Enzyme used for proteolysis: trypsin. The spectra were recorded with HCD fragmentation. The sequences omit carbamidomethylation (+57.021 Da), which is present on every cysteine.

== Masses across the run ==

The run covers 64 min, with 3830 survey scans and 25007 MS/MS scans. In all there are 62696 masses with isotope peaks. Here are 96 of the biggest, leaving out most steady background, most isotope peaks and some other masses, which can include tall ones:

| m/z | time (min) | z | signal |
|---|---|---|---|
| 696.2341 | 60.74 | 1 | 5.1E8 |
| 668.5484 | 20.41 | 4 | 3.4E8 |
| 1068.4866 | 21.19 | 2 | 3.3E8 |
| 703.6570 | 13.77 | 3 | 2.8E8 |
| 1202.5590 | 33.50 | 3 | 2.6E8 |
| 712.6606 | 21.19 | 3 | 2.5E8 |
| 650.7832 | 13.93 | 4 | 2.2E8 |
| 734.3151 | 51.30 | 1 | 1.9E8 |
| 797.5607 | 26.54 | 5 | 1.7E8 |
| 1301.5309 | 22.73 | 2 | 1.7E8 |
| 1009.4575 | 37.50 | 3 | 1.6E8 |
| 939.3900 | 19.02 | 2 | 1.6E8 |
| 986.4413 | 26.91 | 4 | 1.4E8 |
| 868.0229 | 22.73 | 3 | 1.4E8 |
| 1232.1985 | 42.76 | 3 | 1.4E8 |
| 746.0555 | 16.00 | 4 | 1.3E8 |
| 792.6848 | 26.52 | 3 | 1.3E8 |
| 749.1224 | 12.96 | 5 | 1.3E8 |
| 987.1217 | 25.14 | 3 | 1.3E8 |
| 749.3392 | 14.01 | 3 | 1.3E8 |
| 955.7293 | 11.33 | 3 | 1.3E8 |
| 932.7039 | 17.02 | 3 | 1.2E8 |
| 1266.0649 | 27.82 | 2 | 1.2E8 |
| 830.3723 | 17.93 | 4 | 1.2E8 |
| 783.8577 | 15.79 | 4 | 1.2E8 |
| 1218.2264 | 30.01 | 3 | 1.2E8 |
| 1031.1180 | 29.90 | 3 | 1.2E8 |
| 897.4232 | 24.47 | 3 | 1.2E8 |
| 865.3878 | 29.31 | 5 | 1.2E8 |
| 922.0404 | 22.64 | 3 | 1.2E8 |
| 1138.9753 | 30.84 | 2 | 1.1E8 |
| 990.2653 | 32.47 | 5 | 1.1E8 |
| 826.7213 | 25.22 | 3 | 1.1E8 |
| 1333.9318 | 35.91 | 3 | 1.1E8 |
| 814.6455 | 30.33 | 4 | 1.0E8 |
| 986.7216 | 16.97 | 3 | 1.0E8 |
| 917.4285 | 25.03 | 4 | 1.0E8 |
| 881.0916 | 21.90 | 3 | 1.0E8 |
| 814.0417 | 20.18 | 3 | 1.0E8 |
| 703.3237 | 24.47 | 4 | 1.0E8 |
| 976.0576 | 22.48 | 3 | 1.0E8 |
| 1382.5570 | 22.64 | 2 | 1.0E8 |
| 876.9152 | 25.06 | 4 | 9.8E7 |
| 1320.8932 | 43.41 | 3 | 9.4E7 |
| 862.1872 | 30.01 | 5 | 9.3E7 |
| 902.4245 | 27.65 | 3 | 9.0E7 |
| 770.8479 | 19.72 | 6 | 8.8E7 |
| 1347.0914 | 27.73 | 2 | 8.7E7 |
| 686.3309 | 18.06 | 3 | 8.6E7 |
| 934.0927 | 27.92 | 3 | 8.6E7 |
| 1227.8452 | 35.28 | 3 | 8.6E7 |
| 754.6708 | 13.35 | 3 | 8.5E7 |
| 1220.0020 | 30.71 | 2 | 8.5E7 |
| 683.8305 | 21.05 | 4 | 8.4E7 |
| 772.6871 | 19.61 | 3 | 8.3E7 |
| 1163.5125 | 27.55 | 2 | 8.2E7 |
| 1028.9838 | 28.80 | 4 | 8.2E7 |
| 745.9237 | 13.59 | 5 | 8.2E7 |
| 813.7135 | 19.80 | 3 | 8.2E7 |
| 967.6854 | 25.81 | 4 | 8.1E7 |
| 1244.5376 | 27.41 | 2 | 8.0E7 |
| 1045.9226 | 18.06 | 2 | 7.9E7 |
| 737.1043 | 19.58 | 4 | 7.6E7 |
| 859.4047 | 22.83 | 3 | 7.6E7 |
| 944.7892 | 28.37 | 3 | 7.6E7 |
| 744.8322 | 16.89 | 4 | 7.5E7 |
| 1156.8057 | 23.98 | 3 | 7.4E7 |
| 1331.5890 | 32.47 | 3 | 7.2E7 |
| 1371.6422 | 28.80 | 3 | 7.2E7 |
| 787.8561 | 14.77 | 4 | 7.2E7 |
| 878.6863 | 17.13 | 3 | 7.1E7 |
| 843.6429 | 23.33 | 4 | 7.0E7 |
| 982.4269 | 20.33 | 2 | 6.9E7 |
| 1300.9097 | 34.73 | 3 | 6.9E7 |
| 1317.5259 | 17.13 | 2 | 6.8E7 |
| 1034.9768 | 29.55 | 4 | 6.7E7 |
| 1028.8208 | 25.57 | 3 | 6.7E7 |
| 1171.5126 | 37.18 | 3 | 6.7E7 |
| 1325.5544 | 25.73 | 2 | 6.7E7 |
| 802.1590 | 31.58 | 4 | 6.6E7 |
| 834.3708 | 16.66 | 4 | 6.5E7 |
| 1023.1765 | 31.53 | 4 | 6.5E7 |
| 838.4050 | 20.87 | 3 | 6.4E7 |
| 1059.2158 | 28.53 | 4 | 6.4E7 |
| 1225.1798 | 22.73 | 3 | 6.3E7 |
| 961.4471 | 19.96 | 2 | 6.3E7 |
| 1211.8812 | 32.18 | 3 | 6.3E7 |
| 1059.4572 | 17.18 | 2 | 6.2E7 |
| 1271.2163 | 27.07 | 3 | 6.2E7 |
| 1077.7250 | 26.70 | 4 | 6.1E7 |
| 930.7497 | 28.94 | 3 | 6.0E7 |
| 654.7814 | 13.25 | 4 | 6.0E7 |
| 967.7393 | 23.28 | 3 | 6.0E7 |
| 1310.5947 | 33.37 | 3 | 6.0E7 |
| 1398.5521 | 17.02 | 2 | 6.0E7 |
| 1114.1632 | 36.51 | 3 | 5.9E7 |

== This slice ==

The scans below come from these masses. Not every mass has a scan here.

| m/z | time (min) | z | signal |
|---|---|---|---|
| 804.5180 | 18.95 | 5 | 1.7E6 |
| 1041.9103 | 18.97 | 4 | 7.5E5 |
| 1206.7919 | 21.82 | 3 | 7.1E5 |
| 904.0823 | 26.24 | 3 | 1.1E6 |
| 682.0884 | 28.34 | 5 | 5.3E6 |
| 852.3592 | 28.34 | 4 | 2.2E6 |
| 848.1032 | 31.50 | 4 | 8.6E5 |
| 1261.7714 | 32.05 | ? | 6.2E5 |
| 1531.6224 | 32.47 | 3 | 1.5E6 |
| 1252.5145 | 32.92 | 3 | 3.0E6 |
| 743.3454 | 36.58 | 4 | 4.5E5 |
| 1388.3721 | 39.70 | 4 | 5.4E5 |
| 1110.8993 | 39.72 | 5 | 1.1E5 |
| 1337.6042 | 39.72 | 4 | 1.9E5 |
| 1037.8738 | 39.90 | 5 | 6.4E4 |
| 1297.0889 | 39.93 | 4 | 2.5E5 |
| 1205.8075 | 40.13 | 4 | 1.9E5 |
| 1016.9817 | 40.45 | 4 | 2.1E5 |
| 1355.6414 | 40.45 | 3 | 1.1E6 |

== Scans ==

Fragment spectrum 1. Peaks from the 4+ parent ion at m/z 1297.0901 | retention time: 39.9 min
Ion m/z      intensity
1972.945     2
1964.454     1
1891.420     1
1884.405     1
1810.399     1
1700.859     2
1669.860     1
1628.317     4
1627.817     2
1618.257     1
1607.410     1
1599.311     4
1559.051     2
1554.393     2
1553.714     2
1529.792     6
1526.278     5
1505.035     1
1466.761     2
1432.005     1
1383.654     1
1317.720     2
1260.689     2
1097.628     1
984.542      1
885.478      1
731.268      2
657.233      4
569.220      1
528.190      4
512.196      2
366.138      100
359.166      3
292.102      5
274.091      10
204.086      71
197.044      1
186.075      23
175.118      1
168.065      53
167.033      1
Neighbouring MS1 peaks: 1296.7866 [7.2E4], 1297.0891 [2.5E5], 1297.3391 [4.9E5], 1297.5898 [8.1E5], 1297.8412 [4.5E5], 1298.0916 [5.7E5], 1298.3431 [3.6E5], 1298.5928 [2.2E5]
Assignment: RSDSVILNVLYGPDAPTISPLNTSYR, glycosylated (about 2337 Da of glycan, composition uncertain) (90%)
Explained peaks: 168.065 [oxonium HexNAc-2H2O]; 175.118 [y1+]; 186.075 [oxonium HexNAc-H2O]; 204.086 [oxonium HexNAc]; 359.166 [b3+]; 366.138 [oxonium HexHexNAc]; 512.196 [oxonium HexHexNAcFuc]; 528.190 [oxonium Hex2HexNAc]; 885.478 [b8+]; 984.542 [b9+]; 1097.628 [b10+]; 1260.689 [b11+]; 1317.720 [b12+]; 1526.278 [Y1++]; 1529.792 [b14+]; 1599.311 [Y1+Fuc++]; 1627.817 [Y2++]; 1628.317 [Y2++ 13C]; 1700.859 [Y2+Fuc++]

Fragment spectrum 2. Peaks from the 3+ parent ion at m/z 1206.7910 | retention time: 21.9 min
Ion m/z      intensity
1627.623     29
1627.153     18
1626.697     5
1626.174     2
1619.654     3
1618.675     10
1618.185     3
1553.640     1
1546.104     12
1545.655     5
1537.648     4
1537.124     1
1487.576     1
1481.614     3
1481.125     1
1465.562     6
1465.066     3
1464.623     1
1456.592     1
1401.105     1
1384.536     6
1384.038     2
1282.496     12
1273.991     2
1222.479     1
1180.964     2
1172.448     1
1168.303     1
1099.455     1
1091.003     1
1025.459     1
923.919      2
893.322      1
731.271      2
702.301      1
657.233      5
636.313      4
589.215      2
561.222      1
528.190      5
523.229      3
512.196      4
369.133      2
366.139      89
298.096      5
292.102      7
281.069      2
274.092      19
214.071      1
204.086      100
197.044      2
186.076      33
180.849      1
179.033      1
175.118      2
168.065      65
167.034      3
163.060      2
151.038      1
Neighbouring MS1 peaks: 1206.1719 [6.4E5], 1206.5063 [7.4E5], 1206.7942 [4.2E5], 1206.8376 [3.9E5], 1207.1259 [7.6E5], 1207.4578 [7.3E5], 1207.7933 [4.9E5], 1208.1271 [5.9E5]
Assignment: CHAGYIGDNCNCSTDISTCR carrying about 1257 Da of N-glycan of unsettled composition (90%)
Explained peaks: 168.065 [oxonium HexNAc-2H2O]; 175.118 [y1+]; 186.076 [oxonium HexNAc-H2O]; 204.086 [oxonium HexNAc]; 298.096 [b2+]; 366.139 [oxonium HexHexNAc]; 369.133 [b3+]; 523.229 [y4+]; 528.190 [oxonium Hex2HexNAc]; 561.222 [a5+]; 589.215 [b5+]; 636.313 [y5+]; 702.301 [b6+]; 1099.455 [y9+]; 1180.964 [Y0++]; 1282.496 [Y1++]; 1384.038 [Y2++]; 1384.536 [Y2++ 13C]; 1465.066 [Y3++]; 1465.562 [Y3++ 13C]; 1487.576 [y12+]

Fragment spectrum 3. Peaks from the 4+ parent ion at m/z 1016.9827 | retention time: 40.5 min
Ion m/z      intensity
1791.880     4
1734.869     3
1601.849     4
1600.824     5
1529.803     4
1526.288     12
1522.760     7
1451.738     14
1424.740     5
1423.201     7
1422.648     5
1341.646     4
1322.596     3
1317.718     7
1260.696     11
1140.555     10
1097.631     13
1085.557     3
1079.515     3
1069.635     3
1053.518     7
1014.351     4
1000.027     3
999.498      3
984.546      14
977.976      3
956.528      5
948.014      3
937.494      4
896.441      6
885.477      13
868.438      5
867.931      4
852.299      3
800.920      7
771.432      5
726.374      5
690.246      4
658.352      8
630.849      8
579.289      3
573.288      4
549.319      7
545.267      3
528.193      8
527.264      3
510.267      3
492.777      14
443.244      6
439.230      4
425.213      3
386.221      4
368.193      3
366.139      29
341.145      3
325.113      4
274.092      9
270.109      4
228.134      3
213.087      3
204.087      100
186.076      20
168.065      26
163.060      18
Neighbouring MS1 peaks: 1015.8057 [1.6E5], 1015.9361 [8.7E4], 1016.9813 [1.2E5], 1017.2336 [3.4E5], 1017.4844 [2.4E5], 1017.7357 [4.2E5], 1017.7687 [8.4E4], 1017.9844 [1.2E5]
Assignment: RSDSVILNVLYGPDAPTISPLNTSYR with an N-glycan of about 1216 Da, composition not settled (90%)
Explained peaks: 168.065 [oxonium HexNAc-2H2O]; 186.076 [oxonium HexNAc-H2O]; 204.087 [oxonium HexNAc]; 213.087 [internal PD]; 228.134 [internal LN]; 270.109 [internal GPD]; 341.145 [internal GPDA]; 366.139 [oxonium HexHexNAc]; 368.193 [y6-H2O++]; 386.221 [b7++]; 425.213 [y3+]; 443.244 [b8++]; 492.777 [b9++]; 528.193 [oxonium Hex2HexNAc]; 545.267 [b5+]; 549.319 [b10++]; 630.849 [b11++]; 658.352 [b6+]; 771.432 [b7+]; 800.920 [b15++]; 885.477 [b8+]; 984.546 [b9+]; 1000.027 [b19++]; 1069.635 [a10+]; 1085.557 [Y2+++]; 1097.631 [b10+]; 1260.696 [b11+]; 1317.718 [b12+]; 1424.740 [Y0++]; 1526.288 [Y1++]; 1529.803 [b14+]; 1600.824 [b15+]

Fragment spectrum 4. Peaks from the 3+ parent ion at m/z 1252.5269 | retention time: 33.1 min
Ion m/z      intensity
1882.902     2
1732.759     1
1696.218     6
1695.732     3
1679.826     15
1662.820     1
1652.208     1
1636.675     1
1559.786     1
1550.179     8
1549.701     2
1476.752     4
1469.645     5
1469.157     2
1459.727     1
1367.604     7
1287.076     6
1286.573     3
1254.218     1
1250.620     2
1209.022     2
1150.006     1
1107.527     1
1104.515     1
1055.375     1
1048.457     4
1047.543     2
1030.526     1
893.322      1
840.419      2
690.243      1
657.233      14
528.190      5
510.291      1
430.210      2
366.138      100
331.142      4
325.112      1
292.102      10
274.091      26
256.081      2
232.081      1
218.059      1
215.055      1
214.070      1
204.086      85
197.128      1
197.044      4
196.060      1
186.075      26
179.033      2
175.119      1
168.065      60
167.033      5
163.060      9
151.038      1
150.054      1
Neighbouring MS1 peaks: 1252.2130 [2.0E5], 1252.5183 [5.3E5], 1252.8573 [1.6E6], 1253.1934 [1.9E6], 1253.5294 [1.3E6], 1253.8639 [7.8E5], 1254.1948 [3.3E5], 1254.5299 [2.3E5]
Assignment: CGLVPVLAENYN[+2278.8092]K (90%)
Explained peaks: 168.065 [oxonium HexNAc-2H2O]; 186.075 [oxonium HexNAc-H2O]; 197.128 [internal VP]; 204.086 [oxonium HexNAc]; 218.059 [b2+]; 274.091 [oxonium NeuAc-H2O]; 292.102 [oxonium NeuAc]; 331.142 [b3+]; 366.138 [oxonium HexHexNAc]; 430.210 [b4+]; 510.291 [internal PVLAE]; 528.190 [oxonium Hex2HexNAc]; 657.233 [oxonium HexHexNAcNeuAc]; 840.419 [Y1++]; 1030.526 [y9-NH3+]; 1047.543 [y9+]; 1476.752 [Y0+]; 1679.826 [Y1+]; 1882.902 [Y2+]

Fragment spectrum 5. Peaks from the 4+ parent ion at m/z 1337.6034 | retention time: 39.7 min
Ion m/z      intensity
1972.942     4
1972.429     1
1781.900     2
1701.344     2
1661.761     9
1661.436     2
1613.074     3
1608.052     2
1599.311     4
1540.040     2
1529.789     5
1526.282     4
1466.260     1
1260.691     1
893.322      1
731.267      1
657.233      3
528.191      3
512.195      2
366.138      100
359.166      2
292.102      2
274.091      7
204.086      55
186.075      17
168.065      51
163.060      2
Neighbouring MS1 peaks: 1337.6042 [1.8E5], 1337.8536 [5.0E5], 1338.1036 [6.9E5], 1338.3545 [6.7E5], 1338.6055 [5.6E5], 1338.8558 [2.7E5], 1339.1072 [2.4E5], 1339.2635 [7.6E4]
Assignment: unassigned

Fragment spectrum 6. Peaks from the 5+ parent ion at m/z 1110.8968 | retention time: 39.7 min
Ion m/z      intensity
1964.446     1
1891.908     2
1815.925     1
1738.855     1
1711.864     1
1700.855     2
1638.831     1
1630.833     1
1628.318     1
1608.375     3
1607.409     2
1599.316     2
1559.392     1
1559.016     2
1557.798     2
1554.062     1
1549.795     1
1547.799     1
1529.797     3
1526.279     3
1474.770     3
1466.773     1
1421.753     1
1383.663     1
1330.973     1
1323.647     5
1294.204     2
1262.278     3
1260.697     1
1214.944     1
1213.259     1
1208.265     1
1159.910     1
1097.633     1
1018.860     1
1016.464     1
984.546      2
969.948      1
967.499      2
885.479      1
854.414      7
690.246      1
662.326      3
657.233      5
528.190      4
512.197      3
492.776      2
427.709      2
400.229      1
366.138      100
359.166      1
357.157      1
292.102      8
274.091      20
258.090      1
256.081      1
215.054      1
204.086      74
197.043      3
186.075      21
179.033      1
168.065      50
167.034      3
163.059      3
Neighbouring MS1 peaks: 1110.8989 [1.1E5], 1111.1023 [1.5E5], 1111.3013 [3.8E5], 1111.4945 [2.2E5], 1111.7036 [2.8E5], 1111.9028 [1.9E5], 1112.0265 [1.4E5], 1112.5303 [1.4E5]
Assignment: RSDSVILNVLYGPDAPTISPLNTSYR, glycosylated (about 2702 Da of glycan, composition uncertain) (90%)
Explained peaks: 168.065 [oxonium HexNAc-2H2O]; 186.075 [oxonium HexNAc-H2O]; 204.086 [oxonium HexNAc]; 359.166 [b3+]; 366.138 [oxonium HexHexNAc]; 492.776 [b9++]; 512.197 [oxonium HexHexNAcFuc]; 528.190 [oxonium Hex2HexNAc]; 885.479 [b8+]; 984.546 [b9+]; 1097.633 [b10+]; 1260.697 [b11+]; 1526.279 [Y1++]; 1529.797 [b14+]; 1599.316 [Y1+Fuc++]; 1700.855 [Y2+Fuc++]

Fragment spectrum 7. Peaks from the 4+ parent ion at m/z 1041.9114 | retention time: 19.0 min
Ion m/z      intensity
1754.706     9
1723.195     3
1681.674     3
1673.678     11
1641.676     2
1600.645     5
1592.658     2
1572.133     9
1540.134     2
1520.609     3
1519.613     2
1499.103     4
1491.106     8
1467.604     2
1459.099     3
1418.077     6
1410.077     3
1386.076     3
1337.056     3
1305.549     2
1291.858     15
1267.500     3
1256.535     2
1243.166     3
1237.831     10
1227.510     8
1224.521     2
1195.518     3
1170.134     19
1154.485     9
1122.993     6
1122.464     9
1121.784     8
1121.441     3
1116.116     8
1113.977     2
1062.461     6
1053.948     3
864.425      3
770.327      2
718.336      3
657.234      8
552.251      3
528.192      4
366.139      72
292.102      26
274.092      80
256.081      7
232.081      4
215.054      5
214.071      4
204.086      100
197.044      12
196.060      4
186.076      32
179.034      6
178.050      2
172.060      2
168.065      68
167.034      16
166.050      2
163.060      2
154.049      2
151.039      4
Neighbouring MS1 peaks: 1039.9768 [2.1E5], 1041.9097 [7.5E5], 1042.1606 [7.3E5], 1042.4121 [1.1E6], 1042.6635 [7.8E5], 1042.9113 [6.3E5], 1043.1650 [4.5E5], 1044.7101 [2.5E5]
Assignment: unassigned

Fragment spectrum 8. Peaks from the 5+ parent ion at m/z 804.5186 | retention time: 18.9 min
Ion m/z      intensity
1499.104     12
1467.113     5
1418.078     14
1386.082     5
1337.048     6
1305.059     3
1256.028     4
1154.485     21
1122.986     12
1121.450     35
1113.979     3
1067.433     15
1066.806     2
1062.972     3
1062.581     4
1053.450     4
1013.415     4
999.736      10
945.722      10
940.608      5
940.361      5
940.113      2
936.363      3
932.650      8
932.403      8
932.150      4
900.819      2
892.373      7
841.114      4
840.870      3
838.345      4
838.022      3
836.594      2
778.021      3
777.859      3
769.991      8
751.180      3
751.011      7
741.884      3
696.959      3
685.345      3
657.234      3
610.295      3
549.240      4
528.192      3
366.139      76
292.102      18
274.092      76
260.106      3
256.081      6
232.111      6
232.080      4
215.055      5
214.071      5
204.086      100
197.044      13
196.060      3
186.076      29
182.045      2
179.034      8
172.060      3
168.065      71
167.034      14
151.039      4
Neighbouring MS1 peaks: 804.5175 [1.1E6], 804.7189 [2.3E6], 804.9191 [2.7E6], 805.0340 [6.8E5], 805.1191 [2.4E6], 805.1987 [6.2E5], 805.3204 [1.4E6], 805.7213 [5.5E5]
Assignment: no confident match

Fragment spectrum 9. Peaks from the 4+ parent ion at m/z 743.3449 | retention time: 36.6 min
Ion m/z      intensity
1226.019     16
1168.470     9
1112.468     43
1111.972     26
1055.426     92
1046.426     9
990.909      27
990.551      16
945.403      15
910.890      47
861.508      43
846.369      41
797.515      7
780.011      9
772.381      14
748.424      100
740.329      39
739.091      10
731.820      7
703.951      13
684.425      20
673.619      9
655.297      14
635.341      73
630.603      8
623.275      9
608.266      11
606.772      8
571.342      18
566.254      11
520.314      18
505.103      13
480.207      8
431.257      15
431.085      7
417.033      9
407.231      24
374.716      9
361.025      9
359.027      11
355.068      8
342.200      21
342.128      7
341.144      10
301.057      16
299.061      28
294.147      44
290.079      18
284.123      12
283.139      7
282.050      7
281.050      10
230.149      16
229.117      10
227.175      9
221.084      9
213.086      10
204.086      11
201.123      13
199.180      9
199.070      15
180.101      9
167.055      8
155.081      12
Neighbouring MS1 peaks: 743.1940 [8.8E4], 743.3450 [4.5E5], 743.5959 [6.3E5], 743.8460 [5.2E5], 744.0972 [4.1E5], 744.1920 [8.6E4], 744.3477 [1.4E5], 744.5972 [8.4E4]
Assignment: GPEGPQGPP[+15.9949]GHQGPP[+15.9949]GPDECEILDIIM[+15.9949]K (65%) or other (35%)
Explained peaks: 155.081 [b2+]; 199.180 [internal IL-CO]; 201.123 [internal LD-CO]; 213.086 [internal PD]; 227.175 [internal IL]; 229.117 [internal LD]; 230.149 [y2-CH4SO+]; 283.139 [internal GPQ]; 284.123 [b3+]; 290.079 [internal EC]; 294.147 [y2+]; 341.144 [b4+]; 342.128 [internal PDE]; 342.200 [internal ILD]; 374.716 [y6++]; 407.231 [y3+]; 431.257 [y7++]; 480.207 [internal PP[+15.9949]GPD]; 520.314 [y4+]; 566.254 [b6+]; 571.342 [y5-CH4SO+]; 606.772 [b13++]; 623.275 [b7+]; 635.341 [y5+]; 655.297 [b14++]; 684.425 [y6-CH4SO+]; 731.820 [b16-NH3++]; 739.091 [parent-NH3++++]; 740.329 [b16++]; 748.424 [y6+]; 797.515 [y7-CH4SO+]; 846.369 [b18++]; 861.508 [y7+]; 910.890 [b19++]; 990.551 [y8+]; 990.909 [b20++]; 1046.426 [b21-H2O++]; 1055.426 [b21++]; 1111.972 [b22++]; 1112.468 [b22++ 13C]; 1226.019 [b24++]

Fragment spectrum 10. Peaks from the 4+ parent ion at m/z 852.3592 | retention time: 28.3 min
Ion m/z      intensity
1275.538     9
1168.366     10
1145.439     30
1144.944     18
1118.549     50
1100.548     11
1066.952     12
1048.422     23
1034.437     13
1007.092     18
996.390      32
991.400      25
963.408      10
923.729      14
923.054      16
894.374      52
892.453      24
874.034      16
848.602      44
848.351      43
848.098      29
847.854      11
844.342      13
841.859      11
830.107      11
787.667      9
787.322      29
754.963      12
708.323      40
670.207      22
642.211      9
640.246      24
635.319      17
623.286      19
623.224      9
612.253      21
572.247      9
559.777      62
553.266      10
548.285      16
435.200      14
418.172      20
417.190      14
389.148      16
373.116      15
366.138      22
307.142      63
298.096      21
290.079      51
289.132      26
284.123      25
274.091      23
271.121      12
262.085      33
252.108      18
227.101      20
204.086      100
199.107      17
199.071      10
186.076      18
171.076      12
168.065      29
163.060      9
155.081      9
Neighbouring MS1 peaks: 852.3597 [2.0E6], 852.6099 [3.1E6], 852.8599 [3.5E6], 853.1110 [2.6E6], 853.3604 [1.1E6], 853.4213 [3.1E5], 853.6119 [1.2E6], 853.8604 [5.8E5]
Assignment: CEVNHFGFGPEGCKPCDCHPEGSLSLQCK (99%)
Explained peaks: 155.081 [internal GP]; 199.107 [internal PE-CO]; 227.101 [internal PE]; 252.108 [internal NH]; 262.085 [a2+]; 284.123 [internal GPE]; 289.132 [y2-H2O+]; 290.079 [b2+]; 298.096 [internal CH]; 307.142 [y2+]; 373.116 [internal PCD]; 389.148 [b3+]; 417.190 [y3-H2O+]; 418.172 [y3-NH3+]; 435.200 [y3+]; 548.285 [y4+]; 559.777 [y10++]; 572.247 [internal PEGCK]; 612.253 [a5+]; 623.224 [b5-NH3+]; 635.319 [y5+]; 640.246 [b5+]; 670.207 [internal PCDCH]; 708.323 [y12++]; 787.322 [b6+]; 844.342 [b7+]; 847.854 [parent-H2O++++]; 848.098 [parent-NH3++++]; 848.351 [parent-NH3++++ 13C]; 848.602 [parent-NH3++++ 13C2]; 874.034 [y23+++]; 892.453 [y8+]; 894.374 [y15++]; 923.054 [y24+++]; 963.408 [a8+]; 991.400 [b8+]; 996.390 [b17++]; 1048.422 [b9+]; 1066.952 [y18++]; 1100.548 [y10-H2O+]; 1118.549 [y10+]; 1144.944 [b19++]; 1145.439 [b19++ 13C]

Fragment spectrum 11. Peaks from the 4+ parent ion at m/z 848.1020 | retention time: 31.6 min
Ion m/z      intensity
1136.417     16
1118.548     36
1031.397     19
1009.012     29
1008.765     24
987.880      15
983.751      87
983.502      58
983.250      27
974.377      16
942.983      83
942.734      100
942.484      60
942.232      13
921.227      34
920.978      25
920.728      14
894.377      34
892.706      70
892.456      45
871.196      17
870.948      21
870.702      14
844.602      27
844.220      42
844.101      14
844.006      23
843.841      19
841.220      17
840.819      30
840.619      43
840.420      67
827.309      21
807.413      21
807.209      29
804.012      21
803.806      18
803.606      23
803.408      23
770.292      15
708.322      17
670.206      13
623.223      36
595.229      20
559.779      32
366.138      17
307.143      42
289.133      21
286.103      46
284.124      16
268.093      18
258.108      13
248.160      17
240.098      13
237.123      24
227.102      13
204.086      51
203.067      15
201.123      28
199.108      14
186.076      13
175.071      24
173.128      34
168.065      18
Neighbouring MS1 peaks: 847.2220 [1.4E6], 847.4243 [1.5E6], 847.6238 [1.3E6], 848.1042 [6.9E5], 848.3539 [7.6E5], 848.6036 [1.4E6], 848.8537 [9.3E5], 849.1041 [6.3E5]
Assignment: CEVN[-17.0265]HFGFGPEGCKPCDCHPEGSLSLQCK (35%) or other (65%)
Explained peaks: 289.133 [y2-H2O+]; 307.143 [y2+]; 559.779 [y10++]; 595.229 [a5+]; 623.223 [b5+]; 708.322 [y12++]; 770.292 [b6+]; 827.309 [b7+]; 843.841 [parent-NH3++++]; 892.456 [y8+]; 894.377 [y15++]; 974.377 [b8+]; 987.880 [b17++]; 1031.397 [b9+]; 1118.548 [y10+]; 1136.417 [b19++]

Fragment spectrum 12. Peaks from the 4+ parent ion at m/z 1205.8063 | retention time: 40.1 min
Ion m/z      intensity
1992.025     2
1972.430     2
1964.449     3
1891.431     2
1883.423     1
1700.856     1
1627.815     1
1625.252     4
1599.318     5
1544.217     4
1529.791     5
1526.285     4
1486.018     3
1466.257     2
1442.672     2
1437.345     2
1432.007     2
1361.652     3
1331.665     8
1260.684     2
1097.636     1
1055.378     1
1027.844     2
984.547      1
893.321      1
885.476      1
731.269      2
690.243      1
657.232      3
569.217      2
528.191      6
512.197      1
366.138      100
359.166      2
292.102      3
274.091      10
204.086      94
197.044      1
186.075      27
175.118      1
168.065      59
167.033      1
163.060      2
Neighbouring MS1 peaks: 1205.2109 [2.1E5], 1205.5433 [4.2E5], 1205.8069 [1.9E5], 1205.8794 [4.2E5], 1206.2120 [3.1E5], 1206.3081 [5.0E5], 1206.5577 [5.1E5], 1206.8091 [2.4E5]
Assignment: RSDSVILNVLYGPDAPTISPLNTSYR with an N-glycan of about 1972 Da, composition not settled (90%)
Explained peaks: 168.065 [oxonium HexNAc-2H2O]; 175.118 [y1+]; 186.075 [oxonium HexNAc-H2O]; 204.086 [oxonium HexNAc]; 359.166 [b3+]; 366.138 [oxonium HexHexNAc]; 512.197 [oxonium HexHexNAcFuc]; 528.191 [oxonium Hex2HexNAc]; 885.476 [b8+]; 984.547 [b9+]; 1097.636 [b10+]; 1260.684 [b11+]; 1526.285 [Y1++]; 1529.791 [b14+]; 1599.318 [Y1+Fuc++]; 1627.815 [Y2++]; 1700.856 [Y2+Fuc++]

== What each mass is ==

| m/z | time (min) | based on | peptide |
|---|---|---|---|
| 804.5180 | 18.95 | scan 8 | no label |
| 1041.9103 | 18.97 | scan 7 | no label |
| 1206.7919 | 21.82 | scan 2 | CHAGYIGDNCNCSTDISTCR carrying about 1257 Da of N-glycan of unsettled composition |
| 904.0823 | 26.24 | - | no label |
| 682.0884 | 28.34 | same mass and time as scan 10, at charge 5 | CEVNHFGFGPEGCKPCDCHPEGSLSLQCK |
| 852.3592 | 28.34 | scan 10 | CEVNHFGFGPEGCKPCDCHPEGSLSLQCK |
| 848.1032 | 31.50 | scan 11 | CEVN[-17.0265]HFGFGPEGCKPCDCHPEGSLSLQCK (only a guess) |
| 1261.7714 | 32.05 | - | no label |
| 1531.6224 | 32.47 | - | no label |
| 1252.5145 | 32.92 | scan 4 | CGLVPVLAENYN[+2278.8092]K |
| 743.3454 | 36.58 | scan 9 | GPEGPQGPP[+15.9949]GHQGPP[+15.9949]GPDECEILDIIM[+15.9949]K (uncertain) |
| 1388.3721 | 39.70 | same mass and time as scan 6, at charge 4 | RSDSVILNVLYGPDAPTISPLNTSYR carrying about 2702 Da of N-glycan of unsettled composition |
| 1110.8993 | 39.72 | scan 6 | RSDSVILNVLYGPDAPTISPLNTSYR with an N-glycan of about 2702 Da, composition not settled |
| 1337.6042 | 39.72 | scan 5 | no label |
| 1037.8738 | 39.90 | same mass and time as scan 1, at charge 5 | RSDSVILNVLYGPDAPTISPLNTSYR carrying about 2337 Da of N-glycan of unsettled composition |
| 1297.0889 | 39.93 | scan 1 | RSDSVILNVLYGPDAPTISPLNTSYR with an N-glycan of about 2337 Da, composition not settled |
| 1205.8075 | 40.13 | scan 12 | RSDSVILNVLYGPDAPTISPLNTSYR with an N-glycan of about 1972 Da, composition not settled |
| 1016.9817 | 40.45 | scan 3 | RSDSVILNVLYGPDAPTISPLNTSYR with an N-glycan of about 1216 Da, composition not settled |
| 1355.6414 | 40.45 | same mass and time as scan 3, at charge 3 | RSDSVILNVLYGPDAPTISPLNTSYR with an N-glycan of about 1216 Da, composition not settled |